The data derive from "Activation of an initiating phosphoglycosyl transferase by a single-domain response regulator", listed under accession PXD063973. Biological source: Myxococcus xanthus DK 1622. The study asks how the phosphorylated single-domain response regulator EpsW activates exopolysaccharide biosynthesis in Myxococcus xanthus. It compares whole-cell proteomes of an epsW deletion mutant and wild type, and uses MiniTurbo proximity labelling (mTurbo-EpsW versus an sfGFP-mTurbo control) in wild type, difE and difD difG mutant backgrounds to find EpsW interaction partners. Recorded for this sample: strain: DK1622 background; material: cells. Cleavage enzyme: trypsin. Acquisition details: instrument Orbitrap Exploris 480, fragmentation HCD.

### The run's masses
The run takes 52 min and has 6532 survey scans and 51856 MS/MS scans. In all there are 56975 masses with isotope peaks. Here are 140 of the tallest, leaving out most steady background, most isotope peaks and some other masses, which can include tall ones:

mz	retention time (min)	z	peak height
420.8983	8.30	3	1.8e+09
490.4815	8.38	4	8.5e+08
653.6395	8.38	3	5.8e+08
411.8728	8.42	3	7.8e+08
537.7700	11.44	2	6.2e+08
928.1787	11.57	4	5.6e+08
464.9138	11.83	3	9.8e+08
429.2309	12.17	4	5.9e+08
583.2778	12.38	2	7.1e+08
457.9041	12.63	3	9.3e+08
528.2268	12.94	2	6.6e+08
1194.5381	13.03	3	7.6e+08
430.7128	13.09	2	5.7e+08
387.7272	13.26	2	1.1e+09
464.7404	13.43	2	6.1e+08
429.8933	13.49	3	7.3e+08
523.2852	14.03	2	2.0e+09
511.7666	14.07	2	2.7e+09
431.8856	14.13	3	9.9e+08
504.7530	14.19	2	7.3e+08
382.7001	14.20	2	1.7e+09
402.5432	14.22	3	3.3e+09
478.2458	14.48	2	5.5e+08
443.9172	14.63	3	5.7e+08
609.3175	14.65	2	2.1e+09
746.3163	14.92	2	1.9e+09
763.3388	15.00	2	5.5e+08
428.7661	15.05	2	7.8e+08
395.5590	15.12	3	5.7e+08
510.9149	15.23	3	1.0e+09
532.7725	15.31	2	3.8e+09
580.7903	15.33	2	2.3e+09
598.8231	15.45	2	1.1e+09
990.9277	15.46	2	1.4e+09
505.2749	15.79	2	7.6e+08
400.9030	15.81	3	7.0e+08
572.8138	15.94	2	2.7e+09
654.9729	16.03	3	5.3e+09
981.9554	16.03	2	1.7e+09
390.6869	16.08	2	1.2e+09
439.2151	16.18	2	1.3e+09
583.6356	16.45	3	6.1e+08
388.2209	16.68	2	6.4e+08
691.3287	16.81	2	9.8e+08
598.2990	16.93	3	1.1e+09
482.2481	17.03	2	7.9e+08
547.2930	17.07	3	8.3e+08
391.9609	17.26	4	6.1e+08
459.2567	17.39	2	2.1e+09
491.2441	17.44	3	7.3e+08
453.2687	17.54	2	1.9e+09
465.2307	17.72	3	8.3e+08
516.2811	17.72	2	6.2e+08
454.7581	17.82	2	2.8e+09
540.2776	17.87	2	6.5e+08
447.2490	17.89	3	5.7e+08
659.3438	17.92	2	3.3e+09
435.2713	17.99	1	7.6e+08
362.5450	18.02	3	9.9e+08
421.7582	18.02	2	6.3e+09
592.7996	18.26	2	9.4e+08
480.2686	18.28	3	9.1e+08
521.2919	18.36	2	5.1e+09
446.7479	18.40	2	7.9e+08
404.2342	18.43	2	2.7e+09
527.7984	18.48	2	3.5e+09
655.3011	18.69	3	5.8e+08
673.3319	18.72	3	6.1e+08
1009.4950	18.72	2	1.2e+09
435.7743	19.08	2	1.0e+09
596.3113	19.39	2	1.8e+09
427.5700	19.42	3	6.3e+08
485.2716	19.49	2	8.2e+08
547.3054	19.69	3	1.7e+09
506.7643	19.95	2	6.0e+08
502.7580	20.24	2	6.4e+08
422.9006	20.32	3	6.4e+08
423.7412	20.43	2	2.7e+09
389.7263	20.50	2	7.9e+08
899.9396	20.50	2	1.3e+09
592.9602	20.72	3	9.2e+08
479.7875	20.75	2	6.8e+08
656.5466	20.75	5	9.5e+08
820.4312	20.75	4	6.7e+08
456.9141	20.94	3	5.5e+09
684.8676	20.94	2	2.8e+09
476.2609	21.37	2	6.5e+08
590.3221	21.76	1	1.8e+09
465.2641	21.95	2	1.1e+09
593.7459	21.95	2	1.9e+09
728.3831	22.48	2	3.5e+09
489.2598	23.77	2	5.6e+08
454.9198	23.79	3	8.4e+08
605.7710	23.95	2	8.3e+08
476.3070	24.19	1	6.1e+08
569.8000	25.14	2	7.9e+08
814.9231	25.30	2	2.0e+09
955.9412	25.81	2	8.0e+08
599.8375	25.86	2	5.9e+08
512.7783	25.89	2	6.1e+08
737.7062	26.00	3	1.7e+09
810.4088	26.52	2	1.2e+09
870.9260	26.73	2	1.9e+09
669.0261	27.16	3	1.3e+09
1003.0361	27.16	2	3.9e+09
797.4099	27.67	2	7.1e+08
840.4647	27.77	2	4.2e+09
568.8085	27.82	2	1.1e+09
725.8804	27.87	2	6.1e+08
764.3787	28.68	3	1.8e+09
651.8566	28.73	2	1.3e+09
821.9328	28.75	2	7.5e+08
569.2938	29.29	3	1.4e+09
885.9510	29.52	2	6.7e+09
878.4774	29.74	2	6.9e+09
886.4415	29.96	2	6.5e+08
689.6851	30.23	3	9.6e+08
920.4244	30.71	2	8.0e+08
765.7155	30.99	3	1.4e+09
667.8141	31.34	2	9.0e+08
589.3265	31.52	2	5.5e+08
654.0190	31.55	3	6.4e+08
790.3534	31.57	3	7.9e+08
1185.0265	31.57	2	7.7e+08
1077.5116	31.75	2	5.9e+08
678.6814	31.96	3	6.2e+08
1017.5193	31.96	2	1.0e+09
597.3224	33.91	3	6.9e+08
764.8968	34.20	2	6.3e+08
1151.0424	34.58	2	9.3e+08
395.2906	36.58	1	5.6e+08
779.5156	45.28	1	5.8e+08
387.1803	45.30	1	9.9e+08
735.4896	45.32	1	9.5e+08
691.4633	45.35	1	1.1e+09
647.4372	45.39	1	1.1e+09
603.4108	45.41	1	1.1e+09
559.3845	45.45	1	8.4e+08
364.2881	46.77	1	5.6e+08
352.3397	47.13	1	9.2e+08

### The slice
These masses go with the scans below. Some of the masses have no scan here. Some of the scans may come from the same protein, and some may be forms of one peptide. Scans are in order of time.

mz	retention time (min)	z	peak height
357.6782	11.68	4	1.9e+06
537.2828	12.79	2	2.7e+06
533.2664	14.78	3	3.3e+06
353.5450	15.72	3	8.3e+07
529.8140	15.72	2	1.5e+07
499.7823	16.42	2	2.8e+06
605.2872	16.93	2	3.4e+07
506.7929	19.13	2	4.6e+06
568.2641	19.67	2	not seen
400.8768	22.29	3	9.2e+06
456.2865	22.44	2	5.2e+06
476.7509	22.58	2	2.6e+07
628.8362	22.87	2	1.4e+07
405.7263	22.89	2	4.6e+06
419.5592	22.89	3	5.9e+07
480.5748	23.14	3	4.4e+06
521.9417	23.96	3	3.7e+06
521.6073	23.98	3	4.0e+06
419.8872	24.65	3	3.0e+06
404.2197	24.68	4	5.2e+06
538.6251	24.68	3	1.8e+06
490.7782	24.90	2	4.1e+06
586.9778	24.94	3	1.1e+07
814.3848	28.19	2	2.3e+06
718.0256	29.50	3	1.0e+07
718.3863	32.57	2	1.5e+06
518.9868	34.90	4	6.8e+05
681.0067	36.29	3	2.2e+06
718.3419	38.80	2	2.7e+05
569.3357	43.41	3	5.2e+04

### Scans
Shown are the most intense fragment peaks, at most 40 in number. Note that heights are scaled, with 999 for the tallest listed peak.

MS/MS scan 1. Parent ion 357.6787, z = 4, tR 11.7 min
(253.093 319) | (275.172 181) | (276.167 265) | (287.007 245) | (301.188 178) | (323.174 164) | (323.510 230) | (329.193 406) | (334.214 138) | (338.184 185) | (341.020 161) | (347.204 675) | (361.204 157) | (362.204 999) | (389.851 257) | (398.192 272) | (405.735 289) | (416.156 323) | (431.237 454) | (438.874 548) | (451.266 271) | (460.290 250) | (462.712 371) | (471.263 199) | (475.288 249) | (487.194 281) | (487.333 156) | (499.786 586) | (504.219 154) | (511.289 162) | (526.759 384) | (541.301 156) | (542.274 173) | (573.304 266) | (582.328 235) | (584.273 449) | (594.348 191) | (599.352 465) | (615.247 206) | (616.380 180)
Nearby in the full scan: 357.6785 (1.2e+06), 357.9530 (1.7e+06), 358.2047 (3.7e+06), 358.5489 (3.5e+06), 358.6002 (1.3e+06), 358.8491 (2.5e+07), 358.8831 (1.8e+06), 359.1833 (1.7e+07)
Labelled peaks: 398.192 = y6^2; 462.712 = y7^2; 526.759 = y8^2; 584.273 = y9^2; 389.851 = y9^3; 438.874 = y10^3
Peptide call: LFDKEYGREDR
Conf.: 0.80
Likely co-fragmented peptide: KATLNAISAGK (3+, m/z 358.55): 275.172 = y3; 301.188 = b3; 362.204 = y4; 475.288 = y5; 599.352 = b6

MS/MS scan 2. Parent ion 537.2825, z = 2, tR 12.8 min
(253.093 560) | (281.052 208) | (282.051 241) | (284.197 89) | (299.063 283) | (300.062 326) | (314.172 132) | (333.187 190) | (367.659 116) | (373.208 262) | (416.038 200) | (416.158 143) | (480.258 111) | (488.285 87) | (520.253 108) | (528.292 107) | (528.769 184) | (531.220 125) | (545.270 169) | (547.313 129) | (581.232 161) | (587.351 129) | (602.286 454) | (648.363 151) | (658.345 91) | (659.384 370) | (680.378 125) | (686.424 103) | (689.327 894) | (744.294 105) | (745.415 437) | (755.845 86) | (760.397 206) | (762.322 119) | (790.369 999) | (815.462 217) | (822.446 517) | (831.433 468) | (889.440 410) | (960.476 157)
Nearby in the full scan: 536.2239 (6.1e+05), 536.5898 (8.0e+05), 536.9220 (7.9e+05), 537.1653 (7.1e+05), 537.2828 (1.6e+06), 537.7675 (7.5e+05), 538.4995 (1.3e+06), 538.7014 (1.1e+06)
Labelled peaks: 333.187 = y3; 545.270 = y5; 602.286 = y6; 689.327 = y7; 790.369 = y8; 889.440 = y9; 960.476 = y10; 284.197 = b3; 528.769 = parent-NH3^2
Peptide call: LAVTSGPDTGR
Conf.: 0.99
Likely co-fragmented peptide: EKEVVEAIR (2+, m/z 536.80): 488.285 = y4; 587.351 = y5; 686.424 = y6; 815.462 = y7

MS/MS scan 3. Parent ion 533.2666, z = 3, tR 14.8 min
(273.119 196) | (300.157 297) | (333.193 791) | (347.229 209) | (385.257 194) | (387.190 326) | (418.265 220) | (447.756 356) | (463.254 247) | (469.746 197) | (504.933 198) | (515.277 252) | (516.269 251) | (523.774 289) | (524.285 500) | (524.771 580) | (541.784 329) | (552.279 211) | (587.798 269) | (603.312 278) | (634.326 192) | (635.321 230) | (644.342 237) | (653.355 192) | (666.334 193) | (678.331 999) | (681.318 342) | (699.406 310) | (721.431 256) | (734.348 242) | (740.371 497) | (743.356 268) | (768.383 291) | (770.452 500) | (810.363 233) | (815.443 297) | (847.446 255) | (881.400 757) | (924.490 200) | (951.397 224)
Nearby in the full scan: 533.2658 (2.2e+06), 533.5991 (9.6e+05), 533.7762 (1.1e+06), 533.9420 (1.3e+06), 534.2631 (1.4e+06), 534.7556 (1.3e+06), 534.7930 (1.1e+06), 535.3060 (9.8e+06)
Labelled peaks: 603.312 = y5; 740.371 = y6; 924.490 = y8; 541.784 = y10^2; 678.331 = y13^2; 387.190 = b4; 734.348 = y14-NH3^2; 300.157 = int EAV
Peptide call: LESGEGTALHEAVER
Conf.: 0.90

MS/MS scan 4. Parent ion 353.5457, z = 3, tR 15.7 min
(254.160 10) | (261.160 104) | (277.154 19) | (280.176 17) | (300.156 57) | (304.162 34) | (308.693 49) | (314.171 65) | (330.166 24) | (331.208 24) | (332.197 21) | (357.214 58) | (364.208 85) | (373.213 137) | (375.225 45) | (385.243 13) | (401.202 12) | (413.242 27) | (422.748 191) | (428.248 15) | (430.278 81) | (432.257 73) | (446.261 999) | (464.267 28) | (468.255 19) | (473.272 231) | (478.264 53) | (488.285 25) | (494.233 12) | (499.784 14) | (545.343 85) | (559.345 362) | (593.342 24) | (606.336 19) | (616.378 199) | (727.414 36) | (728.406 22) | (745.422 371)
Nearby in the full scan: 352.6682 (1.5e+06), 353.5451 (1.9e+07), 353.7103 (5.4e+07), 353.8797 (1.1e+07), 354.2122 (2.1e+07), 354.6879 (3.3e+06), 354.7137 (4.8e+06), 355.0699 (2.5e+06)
Labelled peaks: 304.162 = y2; 432.257 = y3; 545.343 = y4; 616.378 = y5; 308.693 = y5^2; 745.422 = y6; 373.213 = y6^2; 422.748 = y7^2; 473.272 = y8^2; 727.414 = y6-H2O; 364.208 = y6-H2O^2; 464.267 = y8-H2O^2; 300.156 = int VEA; 314.171 = int EAL; 330.166 = int TVE; 401.202 = int TVEA; 413.242 = int VEAL
Peptide call: LTVEALKER
Conf.: 0.99

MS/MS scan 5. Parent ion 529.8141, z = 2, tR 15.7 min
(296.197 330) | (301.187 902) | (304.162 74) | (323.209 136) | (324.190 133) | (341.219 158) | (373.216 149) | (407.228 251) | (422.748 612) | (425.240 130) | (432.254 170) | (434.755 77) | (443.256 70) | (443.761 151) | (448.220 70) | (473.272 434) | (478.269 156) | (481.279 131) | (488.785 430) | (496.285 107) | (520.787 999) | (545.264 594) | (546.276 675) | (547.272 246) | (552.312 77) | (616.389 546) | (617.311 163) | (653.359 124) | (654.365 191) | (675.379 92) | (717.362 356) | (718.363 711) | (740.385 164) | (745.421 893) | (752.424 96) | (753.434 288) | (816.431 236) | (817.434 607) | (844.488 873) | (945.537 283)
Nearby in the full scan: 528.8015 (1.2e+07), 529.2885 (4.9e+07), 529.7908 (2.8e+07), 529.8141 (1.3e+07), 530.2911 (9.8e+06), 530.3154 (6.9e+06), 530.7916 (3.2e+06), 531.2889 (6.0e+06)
Same neutral mass as scan 4, at another charge and at about the same time. Shared peaks include scan 4's y2, y3, y6, y6^2, y7^2 and y8^2.
Labelled peaks: 304.162 = y2; 432.254 = y3; 745.421 = y6; 373.216 = y6^2; 844.488 = y7; 422.748 = y7^2; 945.537 = y8; 473.272 = y8^2; 296.197 = b3-H2O; 425.240 = b4-H2O
Peptide call: LTVEALKER
Conf.: 0.99
Likely co-fragmented peptide: QLVTAPM[+15.9949]PGK (2+, m/z 529.29): 301.187 = y3; 341.219 = b3; 448.220 = y4; 717.362 = y7; 816.431 = y8

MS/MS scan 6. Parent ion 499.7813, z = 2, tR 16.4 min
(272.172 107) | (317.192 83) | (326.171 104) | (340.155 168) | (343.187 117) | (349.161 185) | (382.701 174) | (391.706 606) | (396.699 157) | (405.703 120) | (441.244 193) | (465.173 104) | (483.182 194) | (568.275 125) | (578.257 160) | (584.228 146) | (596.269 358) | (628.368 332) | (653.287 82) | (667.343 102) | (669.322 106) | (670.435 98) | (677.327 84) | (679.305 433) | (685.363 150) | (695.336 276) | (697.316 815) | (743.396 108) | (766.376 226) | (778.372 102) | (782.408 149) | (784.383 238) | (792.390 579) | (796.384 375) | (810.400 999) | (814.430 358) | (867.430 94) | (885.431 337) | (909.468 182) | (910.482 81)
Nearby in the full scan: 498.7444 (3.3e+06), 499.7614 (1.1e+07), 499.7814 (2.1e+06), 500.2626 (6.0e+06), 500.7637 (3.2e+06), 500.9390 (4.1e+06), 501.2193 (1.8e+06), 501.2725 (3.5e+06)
Labelled peaks: 628.368 = y6; 743.396 = y7; 814.430 = y8; 910.482 = y9-NH3
Peptide call: ALADPEVVGK
Conf.: 0.75

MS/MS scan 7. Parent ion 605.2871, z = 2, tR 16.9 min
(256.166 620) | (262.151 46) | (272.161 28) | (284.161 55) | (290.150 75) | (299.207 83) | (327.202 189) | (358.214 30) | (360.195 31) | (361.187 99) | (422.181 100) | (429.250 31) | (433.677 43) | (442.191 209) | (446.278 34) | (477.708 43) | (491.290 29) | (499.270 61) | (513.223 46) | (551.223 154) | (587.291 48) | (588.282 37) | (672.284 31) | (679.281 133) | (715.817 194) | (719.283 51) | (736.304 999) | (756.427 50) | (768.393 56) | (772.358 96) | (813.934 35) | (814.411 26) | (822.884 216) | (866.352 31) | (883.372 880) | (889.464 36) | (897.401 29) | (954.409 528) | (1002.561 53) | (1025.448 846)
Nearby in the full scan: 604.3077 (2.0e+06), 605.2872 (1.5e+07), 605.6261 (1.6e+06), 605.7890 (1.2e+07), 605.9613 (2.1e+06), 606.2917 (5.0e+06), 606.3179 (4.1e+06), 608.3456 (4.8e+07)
Labelled peaks: 262.151 = y2; 422.181 = y3; 551.223 = y4; 679.281 = y5; 736.304 = y6; 883.372 = y7; 442.191 = y7^2; 954.409 = y8; 477.708 = y8^2; 1025.448 = y9; 513.223 = y9^2; 256.166 = b3; 327.202 = b4; 719.283 = y6-NH3; 866.352 = y7-NH3; 433.677 = y7-NH3^2; 299.207 = a4; 290.150 = int AAF
Peptide call: AIAAFGQEC[+57.0215]SR
Conf.: 0.99

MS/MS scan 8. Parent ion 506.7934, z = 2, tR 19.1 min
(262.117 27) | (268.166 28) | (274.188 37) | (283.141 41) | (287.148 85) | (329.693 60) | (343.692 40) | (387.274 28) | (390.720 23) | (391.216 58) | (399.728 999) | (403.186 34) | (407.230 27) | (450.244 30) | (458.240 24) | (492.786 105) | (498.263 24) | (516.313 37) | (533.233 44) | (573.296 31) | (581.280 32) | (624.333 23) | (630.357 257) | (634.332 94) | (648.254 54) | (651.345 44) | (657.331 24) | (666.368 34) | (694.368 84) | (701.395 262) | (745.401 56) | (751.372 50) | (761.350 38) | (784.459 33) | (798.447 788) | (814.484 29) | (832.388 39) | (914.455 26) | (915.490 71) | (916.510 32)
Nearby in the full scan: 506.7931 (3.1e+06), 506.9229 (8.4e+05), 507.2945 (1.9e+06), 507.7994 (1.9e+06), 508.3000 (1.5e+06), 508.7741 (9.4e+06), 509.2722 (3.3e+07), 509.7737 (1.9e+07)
Labelled peaks: 274.188 = y2; 387.274 = y3; 516.313 = y4; 630.357 = y5; 701.395 = y6; 798.447 = y7; 399.728 = y7^2; 390.720 = y7-H2O^2; 391.216 = y7-NH3^2; 283.141 = int PAN; 624.333 = int PANELV
Peptide call: TLPANELVR
Conf.: 0.99

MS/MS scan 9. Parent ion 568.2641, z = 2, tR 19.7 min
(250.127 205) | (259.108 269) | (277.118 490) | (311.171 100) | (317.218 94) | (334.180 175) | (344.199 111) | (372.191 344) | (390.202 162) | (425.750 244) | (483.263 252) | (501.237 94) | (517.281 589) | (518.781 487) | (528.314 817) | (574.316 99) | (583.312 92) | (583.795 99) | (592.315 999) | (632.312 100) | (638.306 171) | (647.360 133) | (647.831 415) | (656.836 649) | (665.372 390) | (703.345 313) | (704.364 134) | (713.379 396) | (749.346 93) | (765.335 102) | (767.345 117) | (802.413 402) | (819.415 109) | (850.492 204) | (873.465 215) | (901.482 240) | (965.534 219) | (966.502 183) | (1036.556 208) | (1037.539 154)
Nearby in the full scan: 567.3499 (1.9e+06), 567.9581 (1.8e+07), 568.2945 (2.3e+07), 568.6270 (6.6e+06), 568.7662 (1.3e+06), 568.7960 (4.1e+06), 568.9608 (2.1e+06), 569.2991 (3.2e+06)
Labelled peaks: 765.335 = y6
Peptide call: AVAEWMGDTR
Conf.: 0.55
Likely co-fragmented peptide: EFLEFADGKHPNVAK (3+, m/z 567.96): 277.118 = b2; 317.218 = y3; 390.202 = b3; 528.314 = y5; 665.372 = y6; 850.492 = y8; 1036.556 = y10

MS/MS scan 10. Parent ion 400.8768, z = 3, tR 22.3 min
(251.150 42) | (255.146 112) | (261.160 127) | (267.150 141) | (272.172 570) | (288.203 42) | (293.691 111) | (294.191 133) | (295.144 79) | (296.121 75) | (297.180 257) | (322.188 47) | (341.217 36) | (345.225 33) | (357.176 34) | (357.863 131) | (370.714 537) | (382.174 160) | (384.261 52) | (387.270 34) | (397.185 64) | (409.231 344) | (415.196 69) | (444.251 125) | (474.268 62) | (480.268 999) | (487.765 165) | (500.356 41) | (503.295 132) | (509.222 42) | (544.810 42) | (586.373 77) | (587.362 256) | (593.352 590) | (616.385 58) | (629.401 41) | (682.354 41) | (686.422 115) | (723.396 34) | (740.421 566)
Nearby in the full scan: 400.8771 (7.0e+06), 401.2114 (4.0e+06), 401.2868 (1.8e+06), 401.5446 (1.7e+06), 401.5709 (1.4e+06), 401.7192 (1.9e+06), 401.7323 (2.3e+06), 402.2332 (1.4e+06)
Labelled peaks: 272.172 = y2; 409.231 = y3; 480.268 = y4; 593.352 = y5; 297.180 = y5^2; 740.421 = y6; 370.714 = y6^2; 444.251 = y7^2; 487.765 = y8^2; 357.863 = y9^3; 255.146 = y2-NH3; 723.396 = y6-NH3; 296.121 = b3-H2O; 261.160 = int FL; 267.150 = int FF-CO; 295.144 = int FF; 322.188 = int LAH; 382.174 = int SFF
Peptide call: EPSFFLAHPR
Conf.: 0.99

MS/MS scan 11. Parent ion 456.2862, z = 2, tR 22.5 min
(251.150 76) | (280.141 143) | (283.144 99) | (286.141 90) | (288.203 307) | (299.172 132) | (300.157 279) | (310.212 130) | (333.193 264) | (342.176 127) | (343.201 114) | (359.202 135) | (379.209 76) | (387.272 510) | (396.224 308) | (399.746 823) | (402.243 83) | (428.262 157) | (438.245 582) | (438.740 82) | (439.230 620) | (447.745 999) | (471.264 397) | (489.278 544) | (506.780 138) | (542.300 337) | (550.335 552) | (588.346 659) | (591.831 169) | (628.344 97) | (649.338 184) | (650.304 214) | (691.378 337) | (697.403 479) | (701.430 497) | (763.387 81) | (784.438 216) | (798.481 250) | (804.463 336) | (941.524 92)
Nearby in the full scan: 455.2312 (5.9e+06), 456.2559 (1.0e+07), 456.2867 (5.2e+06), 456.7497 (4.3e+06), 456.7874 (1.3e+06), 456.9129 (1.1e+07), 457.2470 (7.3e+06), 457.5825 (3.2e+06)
Labelled peaks: 402.243 = y4; 489.278 = y5; 588.346 = y6; 701.430 = y7; 798.481 = y8; 399.746 = y8^2; 471.264 = y5-H2O; 310.212 = int PLV
Peptide call: IPLVSVAGR
Conf.: 0.99
Likely co-fragmented peptide: ADVAAHITGTVWK (3+, m/z 456.91): 286.141 = b3; 333.193 = y2; 691.378 = y6; 804.463 = y7; 941.524 = y8

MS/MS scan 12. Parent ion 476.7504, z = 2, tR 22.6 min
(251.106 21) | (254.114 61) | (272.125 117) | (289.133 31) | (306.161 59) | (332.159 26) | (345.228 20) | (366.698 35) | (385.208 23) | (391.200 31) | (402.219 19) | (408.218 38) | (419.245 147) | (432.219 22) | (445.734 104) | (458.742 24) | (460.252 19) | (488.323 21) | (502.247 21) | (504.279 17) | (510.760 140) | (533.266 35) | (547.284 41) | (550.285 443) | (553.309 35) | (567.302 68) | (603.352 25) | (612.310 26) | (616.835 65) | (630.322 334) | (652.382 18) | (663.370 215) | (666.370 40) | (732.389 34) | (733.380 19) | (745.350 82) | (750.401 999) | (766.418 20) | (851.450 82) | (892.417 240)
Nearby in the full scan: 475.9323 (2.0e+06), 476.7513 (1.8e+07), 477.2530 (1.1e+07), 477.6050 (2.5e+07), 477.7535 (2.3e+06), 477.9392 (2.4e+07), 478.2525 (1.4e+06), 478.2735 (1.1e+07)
Labelled peaks: 306.161 = y2; 419.245 = y3; 550.285 = y4; 663.370 = y5; 750.401 = y6; 851.450 = y7; 289.133 = y2-NH3; 402.219 = y3-NH3; 732.389 = y6-H2O; 733.380 = y6-NH3; 366.698 = y6-H2O^2; 272.125 = b3-H2O; 385.208 = b4-H2O
Peptide call: TTSIMLMR
Conf.: 0.99
Likely co-fragmented peptide: VVVLKFDPTQER (3+, m/z 477.60): 432.219 = y3; 533.266 = y4; 630.322 = y5; 745.350 = y6; 892.417 = y7

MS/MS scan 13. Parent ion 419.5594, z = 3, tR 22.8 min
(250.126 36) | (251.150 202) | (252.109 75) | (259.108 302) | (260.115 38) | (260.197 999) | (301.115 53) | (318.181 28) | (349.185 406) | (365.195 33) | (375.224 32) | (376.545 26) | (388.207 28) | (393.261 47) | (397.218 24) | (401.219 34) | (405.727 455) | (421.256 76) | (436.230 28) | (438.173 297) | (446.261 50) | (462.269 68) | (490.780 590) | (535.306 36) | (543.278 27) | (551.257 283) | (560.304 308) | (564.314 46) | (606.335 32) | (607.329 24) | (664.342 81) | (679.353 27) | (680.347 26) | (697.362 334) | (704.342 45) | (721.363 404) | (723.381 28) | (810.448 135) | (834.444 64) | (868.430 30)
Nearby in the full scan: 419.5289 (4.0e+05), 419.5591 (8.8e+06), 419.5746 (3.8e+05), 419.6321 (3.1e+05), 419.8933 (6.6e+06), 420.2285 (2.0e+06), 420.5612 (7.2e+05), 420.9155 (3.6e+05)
Labelled peaks: 260.197 = y2; 375.224 = y3; 446.261 = y4; 810.448 = y7; 405.727 = y7^2; 462.269 = y8^2; 490.780 = y9^2; 564.314 = y10^2; 376.545 = y10^3; 560.304 = b5; 697.362 = b6; 349.185 = b6^2; 543.278 = y5-NH3; 397.218 = y7-NH3^2; 259.108 = b2-H2O; 679.353 = b6-H2O; 251.150 = int LH; 252.109 = int HN; 301.115 = int NAD; 318.181 = int FGL; 365.195 = int LHN; 421.256 = int GLLH; 436.230 = int LHNA; 438.173 = int HNAD
Peptide call: EFGLLHNADLK
Conf.: 0.99

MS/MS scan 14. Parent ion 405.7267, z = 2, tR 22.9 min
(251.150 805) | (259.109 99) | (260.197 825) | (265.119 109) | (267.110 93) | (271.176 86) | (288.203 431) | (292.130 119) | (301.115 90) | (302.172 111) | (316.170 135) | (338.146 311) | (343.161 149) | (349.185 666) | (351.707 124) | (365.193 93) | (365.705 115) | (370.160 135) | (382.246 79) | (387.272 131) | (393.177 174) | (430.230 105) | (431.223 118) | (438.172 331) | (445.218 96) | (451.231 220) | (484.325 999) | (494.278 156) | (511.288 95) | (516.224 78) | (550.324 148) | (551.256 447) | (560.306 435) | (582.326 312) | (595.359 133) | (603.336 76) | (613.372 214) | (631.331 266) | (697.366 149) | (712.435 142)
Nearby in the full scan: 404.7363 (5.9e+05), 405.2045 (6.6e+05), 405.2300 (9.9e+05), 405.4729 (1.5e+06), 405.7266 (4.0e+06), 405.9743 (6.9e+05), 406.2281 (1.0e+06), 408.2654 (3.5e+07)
Labelled peaks: 260.197 = y2; 560.306 = y5; 697.366 = y6; 349.185 = y6^2; 251.150 = b2; 365.193 = b3; 551.256 = b5; 301.115 = int NAD; 438.172 = int HNAD
Peptide call: LHNADLK
Conf.: 0.85

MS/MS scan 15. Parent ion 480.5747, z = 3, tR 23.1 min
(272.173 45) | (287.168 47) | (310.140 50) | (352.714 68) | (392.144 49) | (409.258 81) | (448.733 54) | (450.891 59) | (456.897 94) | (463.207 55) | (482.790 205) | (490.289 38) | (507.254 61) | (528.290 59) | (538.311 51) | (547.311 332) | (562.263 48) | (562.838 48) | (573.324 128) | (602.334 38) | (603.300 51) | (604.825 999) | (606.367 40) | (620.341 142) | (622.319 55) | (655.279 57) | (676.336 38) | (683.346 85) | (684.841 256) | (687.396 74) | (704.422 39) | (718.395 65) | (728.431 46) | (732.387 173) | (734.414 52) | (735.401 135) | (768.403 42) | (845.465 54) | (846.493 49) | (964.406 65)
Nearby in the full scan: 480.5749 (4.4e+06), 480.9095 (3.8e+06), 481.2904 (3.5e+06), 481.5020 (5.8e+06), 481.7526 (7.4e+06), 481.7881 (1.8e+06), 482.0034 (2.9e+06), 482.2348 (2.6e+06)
Labelled peaks: 272.173 = y2; 704.422 = y5; 352.714 = y5^2; 409.258 = y6^2; 482.790 = y7^2; 547.311 = y8^2; 604.825 = y9^2; 684.841 = y10^2; 456.897 = y10^3; 687.396 = y5-NH3; 538.311 = y8-H2O^2; 392.144 = int DEF
Peptide call: AC[+57.0215]DEFIYLRPR
Conf.: 0.99

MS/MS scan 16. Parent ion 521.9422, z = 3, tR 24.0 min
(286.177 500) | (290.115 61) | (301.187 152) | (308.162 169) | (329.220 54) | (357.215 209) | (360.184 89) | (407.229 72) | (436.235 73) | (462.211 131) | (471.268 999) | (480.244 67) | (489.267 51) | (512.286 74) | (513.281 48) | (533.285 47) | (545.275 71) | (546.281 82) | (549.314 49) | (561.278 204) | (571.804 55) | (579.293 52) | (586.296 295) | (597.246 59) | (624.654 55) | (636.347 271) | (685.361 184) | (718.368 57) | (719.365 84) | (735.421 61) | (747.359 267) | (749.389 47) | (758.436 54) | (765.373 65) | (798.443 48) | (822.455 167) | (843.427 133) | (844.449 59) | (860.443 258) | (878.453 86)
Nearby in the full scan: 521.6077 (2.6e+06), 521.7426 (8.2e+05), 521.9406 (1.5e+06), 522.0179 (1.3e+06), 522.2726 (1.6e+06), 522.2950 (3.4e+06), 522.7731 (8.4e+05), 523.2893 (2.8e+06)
Labelled peaks: 471.268 = y4; 586.296 = y5; 685.361 = y6; 798.443 = y7; 579.293 = b6; 765.373 = b7; 878.453 = b8; 489.267 = b9^2; 462.211 = b5-H2O; 561.278 = b6-H2O; 747.359 = b7-H2O; 860.443 = b8-H2O
Peptide call: EGVGHVWLVDPQAR with an M+1 precursor
Conf.: 0.90

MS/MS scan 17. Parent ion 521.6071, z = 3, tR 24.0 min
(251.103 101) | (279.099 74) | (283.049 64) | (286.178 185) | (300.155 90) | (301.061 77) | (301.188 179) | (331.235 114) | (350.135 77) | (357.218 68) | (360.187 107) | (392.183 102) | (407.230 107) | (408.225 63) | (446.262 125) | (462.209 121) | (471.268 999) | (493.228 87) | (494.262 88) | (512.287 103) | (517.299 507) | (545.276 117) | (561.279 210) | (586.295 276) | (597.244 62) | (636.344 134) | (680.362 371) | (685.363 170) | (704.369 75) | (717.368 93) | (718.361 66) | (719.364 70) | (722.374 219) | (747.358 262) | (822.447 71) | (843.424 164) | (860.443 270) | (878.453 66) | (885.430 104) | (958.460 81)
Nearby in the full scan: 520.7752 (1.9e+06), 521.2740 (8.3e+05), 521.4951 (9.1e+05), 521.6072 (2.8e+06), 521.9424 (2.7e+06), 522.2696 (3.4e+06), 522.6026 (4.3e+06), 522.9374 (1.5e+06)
Labelled peaks: 471.268 = y4; 586.295 = y5; 685.363 = y6; 878.453 = b8; 680.362 = y12-NH3^2; 462.209 = b5-H2O; 561.279 = b6-H2O; 747.358 = b7-H2O; 860.443 = b8-H2O
Peptide call: EGVGHVWLVDPQAR
Conf.: 0.60
Likely co-fragmented peptide: TKYTLDYYADLAK (3+, m/z 522.27): 331.235 = y3; 446.262 = y4; 494.262 = b4; 517.299 = y5; 722.374 = b6; 843.424 = y7; 885.430 = b7

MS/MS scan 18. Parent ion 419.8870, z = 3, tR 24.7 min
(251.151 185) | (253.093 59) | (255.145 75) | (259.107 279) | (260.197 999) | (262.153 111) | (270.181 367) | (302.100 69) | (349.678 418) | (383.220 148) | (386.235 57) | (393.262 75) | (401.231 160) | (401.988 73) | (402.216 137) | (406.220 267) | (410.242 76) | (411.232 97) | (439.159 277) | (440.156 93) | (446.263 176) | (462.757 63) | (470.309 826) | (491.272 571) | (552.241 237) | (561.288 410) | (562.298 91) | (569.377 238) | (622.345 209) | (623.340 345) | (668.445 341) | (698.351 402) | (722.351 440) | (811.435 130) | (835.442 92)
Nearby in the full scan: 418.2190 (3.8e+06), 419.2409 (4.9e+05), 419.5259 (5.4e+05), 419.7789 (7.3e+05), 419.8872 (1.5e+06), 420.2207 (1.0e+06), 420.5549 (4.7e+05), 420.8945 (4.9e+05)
Against scan 13, the neutral mass is about 0.98 Da heavier. The peaks in common include scan 13's y2 and y4. Moved by the same mass, divided by the ion's charge: scan 13's y7 to 811.435, y7^2 to 406.220, y8^2 to 462.757, y9^2 to 491.272.
Labelled peaks: 260.197 = y2; 446.263 = y4; 561.288 = y5; 698.351 = y6; 349.678 = y6^2; 811.435 = y7; 406.220 = y7^2; 462.757 = y8^2; 491.272 = y9^2; 259.107 = b2-H2O; 251.151 = int LH; 253.093 = int HN[+0.9840]; 302.100 = int N[+0.9840]AD; 439.159 = int HN[+0.9840]AD
Peptide call: EFGLLHN[+0.9840]ADLK
Conf.: 0.99

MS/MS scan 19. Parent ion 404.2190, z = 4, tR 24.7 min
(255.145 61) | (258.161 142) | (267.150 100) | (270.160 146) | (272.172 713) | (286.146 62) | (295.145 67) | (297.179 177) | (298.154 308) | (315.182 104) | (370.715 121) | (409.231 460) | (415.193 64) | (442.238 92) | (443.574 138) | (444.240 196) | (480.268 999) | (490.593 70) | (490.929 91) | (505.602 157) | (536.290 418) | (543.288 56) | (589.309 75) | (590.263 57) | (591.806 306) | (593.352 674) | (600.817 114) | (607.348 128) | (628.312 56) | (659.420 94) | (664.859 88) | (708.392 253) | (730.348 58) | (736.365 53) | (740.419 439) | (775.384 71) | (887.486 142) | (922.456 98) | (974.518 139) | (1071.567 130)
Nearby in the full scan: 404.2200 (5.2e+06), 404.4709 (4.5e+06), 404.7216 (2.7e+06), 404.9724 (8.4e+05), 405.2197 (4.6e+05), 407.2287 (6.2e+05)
Relative to scan 10, this peptide measures about 413.24 Da heavier. The peaks in common include that scan's y2, y3, y4, y5, y5^2, y6 and y6^2.
Labelled peaks: 272.172 = y2; 409.231 = y3; 480.268 = y4; 593.352 = y5; 297.179 = y5^2; 740.419 = y6; 370.715 = y6^2; 887.486 = y7; 974.518 = y8; 1071.567 = y9; 536.290 = y9^2; 600.817 = y10^2; 664.859 = y11^2; 443.574 = y11^3; 505.602 = y12^3; 543.288 = b4; 255.145 = y2-NH3; 591.806 = y10-H2O^2; 258.161 = a2; 267.150 = int FF-CO; 295.145 = int FF; 315.182 = int WK
Peptide call: VWKEPSFFLAHPR
Conf.: 0.99

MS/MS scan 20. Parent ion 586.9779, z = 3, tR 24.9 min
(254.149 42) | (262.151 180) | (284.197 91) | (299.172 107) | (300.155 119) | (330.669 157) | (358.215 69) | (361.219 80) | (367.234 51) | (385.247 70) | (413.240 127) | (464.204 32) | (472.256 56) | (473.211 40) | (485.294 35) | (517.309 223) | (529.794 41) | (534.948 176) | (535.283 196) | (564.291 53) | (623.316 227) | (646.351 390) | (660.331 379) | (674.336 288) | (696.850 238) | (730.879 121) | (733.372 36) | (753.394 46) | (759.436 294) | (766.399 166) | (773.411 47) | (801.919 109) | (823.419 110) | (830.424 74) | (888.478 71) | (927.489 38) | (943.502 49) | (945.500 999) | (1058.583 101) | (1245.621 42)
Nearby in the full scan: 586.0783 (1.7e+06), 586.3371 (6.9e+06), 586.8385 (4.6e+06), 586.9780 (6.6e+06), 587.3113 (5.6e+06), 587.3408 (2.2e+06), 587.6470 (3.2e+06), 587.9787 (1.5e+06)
Labelled peaks: 262.151 = y2; 660.331 = y6; 330.669 = y6^2; 773.411 = y7; 1245.621 = y11; 623.316 = y11^2; 696.850 = y12^2; 753.394 = y13^2; 801.919 = y14^2; 534.948 = y14^3; 254.149 = b3; 367.234 = b4; 358.215 = int PIF; 535.283 = y14^3 iso1
Peptide call: GVPIFPC[+57.0215]SKIPVSDSR
Conf.: 0.99
Likely co-fragmented peptide: LLGEIEGVSVR (2+, m/z 586.34): 284.197 = b3; 361.219 = y3; 413.240 = b4; 517.309 = y5; 646.351 = y6; 759.436 = y7; 888.478 = y8; 945.500 = y9; 1058.583 = y10

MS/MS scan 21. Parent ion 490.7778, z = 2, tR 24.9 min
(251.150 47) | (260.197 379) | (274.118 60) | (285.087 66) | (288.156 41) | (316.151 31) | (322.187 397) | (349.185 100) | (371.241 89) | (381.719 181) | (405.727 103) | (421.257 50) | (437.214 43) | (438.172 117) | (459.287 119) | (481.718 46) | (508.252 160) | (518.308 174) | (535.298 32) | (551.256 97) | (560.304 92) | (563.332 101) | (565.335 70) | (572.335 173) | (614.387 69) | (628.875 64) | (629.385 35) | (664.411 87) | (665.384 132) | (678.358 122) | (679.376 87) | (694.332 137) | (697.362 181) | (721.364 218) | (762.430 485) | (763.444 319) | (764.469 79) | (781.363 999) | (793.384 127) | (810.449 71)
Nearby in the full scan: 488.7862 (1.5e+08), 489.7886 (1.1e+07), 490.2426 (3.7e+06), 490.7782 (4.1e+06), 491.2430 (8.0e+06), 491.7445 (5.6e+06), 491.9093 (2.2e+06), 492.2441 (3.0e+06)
Against scan 14, this peptide measures about 170.10 Da heavier. Recurring here: scan 14's y2, y5, y6 and y6^2. Shifted by that mass: scan 14's b2 to 421.257 (b4 here), b3 to 535.298 (b5 here), b5 to 721.364 (b7 here).
Labelled peaks: 260.197 = y2; 560.304 = y5; 697.362 = y6; 349.185 = y6^2; 810.449 = y7; 405.727 = y7^2; 421.257 = b4; 535.298 = b5; 721.364 = b7; 438.172 = int HNAD
Peptide call: GLLHNADLK
Conf.: 0.99

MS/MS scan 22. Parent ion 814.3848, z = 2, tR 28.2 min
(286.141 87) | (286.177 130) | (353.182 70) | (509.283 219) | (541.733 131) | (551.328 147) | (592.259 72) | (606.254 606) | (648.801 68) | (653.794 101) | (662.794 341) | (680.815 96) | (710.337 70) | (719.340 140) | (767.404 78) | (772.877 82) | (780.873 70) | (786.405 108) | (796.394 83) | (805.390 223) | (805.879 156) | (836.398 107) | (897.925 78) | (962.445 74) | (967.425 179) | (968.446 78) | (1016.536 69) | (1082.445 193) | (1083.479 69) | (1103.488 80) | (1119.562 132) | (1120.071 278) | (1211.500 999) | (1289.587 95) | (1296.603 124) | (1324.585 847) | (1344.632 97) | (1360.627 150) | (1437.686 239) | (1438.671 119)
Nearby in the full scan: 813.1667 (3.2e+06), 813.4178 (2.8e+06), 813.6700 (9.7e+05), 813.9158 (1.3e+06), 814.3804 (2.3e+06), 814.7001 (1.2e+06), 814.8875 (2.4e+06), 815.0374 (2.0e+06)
Labelled peaks: 509.283 = b5; 836.398 = b8; 967.425 = b9; 1082.445 = b10; 541.733 = b10^2; 1211.500 = b11; 606.254 = b11^2; 1324.585 = b12; 662.794 = b12^2; 1437.686 = b13; 719.340 = b13^2; 286.177 = y3-H2O; 653.794 = b12-H2O^2; 710.337 = b13-H2O^2; 805.390 = parent-H2O^2; 805.879 = parent-NH3^2; 353.182 = int GPPT
Peptide call: RGPPTPDDMDELLAT
Conf.: 0.99

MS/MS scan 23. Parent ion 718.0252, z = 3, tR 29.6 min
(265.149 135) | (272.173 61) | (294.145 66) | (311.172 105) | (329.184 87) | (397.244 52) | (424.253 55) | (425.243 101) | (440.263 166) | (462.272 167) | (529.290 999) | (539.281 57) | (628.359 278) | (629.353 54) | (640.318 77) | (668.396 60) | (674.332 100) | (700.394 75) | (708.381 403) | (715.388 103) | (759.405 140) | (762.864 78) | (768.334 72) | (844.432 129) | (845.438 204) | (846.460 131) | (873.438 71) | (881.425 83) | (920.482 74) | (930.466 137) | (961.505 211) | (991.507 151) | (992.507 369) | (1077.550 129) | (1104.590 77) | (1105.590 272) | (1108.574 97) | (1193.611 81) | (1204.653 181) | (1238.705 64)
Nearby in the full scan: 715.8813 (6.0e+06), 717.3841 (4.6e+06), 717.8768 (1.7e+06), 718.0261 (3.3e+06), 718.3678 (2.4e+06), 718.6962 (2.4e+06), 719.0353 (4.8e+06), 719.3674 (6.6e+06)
Labelled peaks: 529.290 = y4; 265.149 = y4^2; 628.359 = y5; 759.405 = y6; 873.438 = y7; 930.466 = y8; 462.272 = b4; 961.505 = b9; 1108.574 = b10; 640.318 = b12^2; 762.864 = b14^2
Peptide call: KGIYPTSVDFNGNMVPAWR
Conf.: 0.99

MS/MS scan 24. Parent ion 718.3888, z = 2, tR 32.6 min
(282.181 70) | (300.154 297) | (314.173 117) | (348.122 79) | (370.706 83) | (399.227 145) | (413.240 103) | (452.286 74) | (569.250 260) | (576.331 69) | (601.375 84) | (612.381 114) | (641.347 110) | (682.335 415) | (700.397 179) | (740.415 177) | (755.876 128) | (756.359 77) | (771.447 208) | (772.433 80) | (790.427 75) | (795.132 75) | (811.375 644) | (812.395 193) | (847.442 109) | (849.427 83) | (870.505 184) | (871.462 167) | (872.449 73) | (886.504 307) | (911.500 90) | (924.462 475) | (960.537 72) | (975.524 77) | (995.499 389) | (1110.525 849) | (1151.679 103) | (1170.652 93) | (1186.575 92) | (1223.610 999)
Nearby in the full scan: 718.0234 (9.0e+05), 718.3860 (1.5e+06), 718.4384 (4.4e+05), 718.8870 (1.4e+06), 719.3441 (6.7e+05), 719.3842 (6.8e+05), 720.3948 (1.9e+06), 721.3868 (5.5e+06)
Labelled peaks: 569.250 = y4; 682.335 = y5; 811.375 = y6; 924.462 = y7; 995.499 = y8; 1110.525 = y9; 1223.610 = y10; 300.154 = int IDA; 314.173 = int ALE; 399.227 = int VIDA; 413.240 = int IDAL
Peptide call: LVIDALELC[+57.0215]YAR
Conf.: 0.90

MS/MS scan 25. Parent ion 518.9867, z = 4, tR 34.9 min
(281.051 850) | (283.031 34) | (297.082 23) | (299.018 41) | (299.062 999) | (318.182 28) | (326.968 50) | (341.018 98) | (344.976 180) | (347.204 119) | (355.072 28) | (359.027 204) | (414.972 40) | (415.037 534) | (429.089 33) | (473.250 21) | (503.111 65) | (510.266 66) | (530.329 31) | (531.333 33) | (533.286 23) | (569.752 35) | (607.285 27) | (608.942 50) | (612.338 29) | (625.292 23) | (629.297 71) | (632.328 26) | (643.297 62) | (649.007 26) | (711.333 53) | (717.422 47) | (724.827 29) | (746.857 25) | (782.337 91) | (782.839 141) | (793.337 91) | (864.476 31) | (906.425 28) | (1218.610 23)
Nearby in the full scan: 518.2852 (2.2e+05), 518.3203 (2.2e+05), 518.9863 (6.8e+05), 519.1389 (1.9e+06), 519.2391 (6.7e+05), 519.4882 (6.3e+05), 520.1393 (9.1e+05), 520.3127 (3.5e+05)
Labelled peaks: none
Peptide call: no peptide assigned

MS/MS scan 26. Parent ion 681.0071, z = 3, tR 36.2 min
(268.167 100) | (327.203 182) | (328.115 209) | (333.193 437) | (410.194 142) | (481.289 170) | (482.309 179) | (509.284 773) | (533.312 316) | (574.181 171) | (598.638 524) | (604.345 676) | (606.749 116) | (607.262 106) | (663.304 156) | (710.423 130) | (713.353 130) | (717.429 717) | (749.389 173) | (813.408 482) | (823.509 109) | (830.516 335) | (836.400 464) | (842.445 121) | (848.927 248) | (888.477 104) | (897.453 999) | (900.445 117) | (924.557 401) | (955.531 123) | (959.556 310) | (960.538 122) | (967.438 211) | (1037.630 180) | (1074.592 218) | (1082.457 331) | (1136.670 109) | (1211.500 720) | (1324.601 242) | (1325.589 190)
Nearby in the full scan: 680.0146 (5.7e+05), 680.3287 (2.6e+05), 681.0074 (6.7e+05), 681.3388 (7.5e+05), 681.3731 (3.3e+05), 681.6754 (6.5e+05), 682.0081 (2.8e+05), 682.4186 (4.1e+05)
Relative to scan 22, the neutral mass is about 413.24 Da heavier. Recurring here: scan 22's b5, b8, b9, b10, b11 and b12.
Labelled peaks: 333.193 = y2; 533.312 = y4; 604.345 = y5; 717.429 = y6; 830.516 = y7; 959.556 = y8; 1074.592 = y9; 509.284 = b5; 836.400 = b8; 967.438 = b9; 1082.457 = b10; 1211.500 = b11; 1324.601 = b12; 481.289 = a5; 328.115 = int PDD; 574.181 = int PDDMD
Peptide call: RGPPTPDDMDELLATVWK
Conf.: 0.99

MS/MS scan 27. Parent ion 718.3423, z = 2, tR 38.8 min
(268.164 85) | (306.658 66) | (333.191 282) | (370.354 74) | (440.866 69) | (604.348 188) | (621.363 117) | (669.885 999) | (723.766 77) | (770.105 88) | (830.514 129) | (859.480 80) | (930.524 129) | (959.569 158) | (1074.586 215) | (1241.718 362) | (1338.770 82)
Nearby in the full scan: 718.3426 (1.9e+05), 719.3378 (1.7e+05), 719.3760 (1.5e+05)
Compared with scan 26, this peptide measures about 605.33 Da lighter. Shared peaks include scan 26's y2, y5, y7, y8 and y9.
Labelled peaks: 333.191 = y2; 604.348 = y5; 830.514 = y7; 959.569 = y8; 1074.586 = y9
Peptide call: DDMDELLATVWK
Conf.: 0.90

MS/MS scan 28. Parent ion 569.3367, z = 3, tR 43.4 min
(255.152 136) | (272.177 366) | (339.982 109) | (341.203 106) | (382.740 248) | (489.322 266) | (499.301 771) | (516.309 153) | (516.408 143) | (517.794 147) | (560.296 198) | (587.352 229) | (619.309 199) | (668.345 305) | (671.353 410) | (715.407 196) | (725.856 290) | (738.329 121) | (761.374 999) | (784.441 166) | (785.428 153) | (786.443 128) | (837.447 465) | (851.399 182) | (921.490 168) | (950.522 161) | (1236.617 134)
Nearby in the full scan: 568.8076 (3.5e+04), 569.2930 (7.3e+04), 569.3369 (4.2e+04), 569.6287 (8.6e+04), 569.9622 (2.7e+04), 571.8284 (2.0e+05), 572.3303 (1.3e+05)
Labelled peaks: 516.309 = y4; 587.352 = y5; 715.407 = y6; 786.443 = y7
Peptide call: GVPLLAAVQAAQALVER
Conf.: 0.90

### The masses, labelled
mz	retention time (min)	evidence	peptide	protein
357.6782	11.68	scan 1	LFDKEYGREDR (uncertain)	Protein tyrosine phosphatase (Q1DAX5), if the peptide is right
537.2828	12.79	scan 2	LAVTSGPDTGR	Sigma-54 dependent transcriptional regulator, Fis family (Q1DFE6)
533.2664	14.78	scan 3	LESGEGTALHEAVER	von Willebrand factor type A domain protein (Q1DFK5)
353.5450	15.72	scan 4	LTVEALKER	Cyclic nucleotide-binding domain protein (Q1CYZ6)
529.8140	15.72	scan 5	LTVEALKER	Cyclic nucleotide-binding domain protein (Q1CYZ6)
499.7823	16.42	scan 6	ALADPEVVGK (uncertain)	Sigma-54 dependent transcriptional regulator, Fis family (Q1DFE6), if the peptide is right
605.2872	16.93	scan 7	AIAAFGQEC[+57.0215]SR	Cyclic nucleotide-binding domain protein (Q1CYZ6)
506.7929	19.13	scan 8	TLPANELVR	Protein tyrosine phosphatase (Q1DAX5)
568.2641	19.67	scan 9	AVAEWMGDTR (uncertain)	Protein tyrosine phosphatase (Q1DAX5), if the peptide is right
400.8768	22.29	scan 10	EPSFFLAHPR	Cyclic nucleotide-binding domain protein (Q1CYZ6)
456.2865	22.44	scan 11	IPLVSVAGR	Protein tyrosine phosphatase (Q1DAX5)
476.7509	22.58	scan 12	TTSIMLMR	Cyclic nucleotide-binding domain protein (Q1CYZ6)
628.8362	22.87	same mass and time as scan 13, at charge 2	EFGLLHNADLK	Cyclic nucleotide-binding domain protein (Q1CYZ6)
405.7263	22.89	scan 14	LHNADLK	Cyclic nucleotide-binding domain protein (Q1CYZ6)
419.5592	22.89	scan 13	EFGLLHNADLK	Cyclic nucleotide-binding domain protein (Q1CYZ6)
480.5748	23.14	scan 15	AC[+57.0215]DEFIYLRPR	HTH OST-type domain-containing protein (Q1DGB0)
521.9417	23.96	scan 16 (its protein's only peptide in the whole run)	EGVGHVWLVDPQAR with an M+1 precursor	Putative restriction endonuclease domain-containing protein (Q1DEY5) (rests on one peptide)
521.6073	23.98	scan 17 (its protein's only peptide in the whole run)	EGVGHVWLVDPQAR (uncertain)	Putative restriction endonuclease domain-containing protein (Q1DEY5), if the peptide is right (rests on one peptide)
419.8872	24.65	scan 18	EFGLLHN[+0.9840]ADLK	Cyclic nucleotide-binding domain protein (Q1CYZ6)
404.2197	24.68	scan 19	VWKEPSFFLAHPR	Cyclic nucleotide-binding domain protein (Q1CYZ6)
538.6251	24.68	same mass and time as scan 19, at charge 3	VWKEPSFFLAHPR	Cyclic nucleotide-binding domain protein (Q1CYZ6)
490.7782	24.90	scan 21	GLLHNADLK	Cyclic nucleotide-binding domain protein (Q1CYZ6)
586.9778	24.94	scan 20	GVPIFPC[+57.0215]SKIPVSDSR	Cyclic nucleotide-binding domain protein (Q1CYZ6)
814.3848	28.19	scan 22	RGPPTPDDMDELLAT	Cyclic nucleotide-binding domain protein (Q1CYZ6)
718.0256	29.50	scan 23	KGIYPTSVDFNGNMVPAWR	Cyclic nucleotide-binding domain protein (Q1CYZ6)
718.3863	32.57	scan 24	LVIDALELC[+57.0215]YAR	HTH OST-type domain-containing protein (Q1DGB0)
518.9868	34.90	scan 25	unlabelled	-
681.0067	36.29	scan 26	RGPPTPDDMDELLATVWK	Cyclic nucleotide-binding domain protein (Q1CYZ6)
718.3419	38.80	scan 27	DDMDELLATVWK	Cyclic nucleotide-binding domain protein (Q1CYZ6)
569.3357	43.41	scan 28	GVPLLAAVQAAQALVER	von Willebrand factor type A domain protein (Q1DFK5)

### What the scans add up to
- Scans 3 and 28: 2 peptides of von Willebrand factor type A domain protein (MXAN_0288, Q1DFK5). These scans cover residues 79-95 and 135-149 of its 445 residues.
- Scans 4, 5, 7, 10, 12, 13, 14, 18, 19, 20, 21, 22, 23, 26 and 27: 13 peptides of Cyclic nucleotide-binding domain protein (MXAN_6248, Q1CYZ6). These scans cover residues 286-294, 304-314 and 321-402 of its 469 residues.
- Scans 8 and 11: 2 peptides of Protein tyrosine phosphatase (MXAN_1963, Q1DAX5). These scans cover residues 470-478 and 480-488 of its 538 residues. Scans 1 and 9 may belong here too.
- Scans 15 and 24: 2 peptides of HTH OST-type domain-containing protein (MXAN_0030, Q1DGB0). These scans cover residues 89-100 and 145-155 of its 320 residues.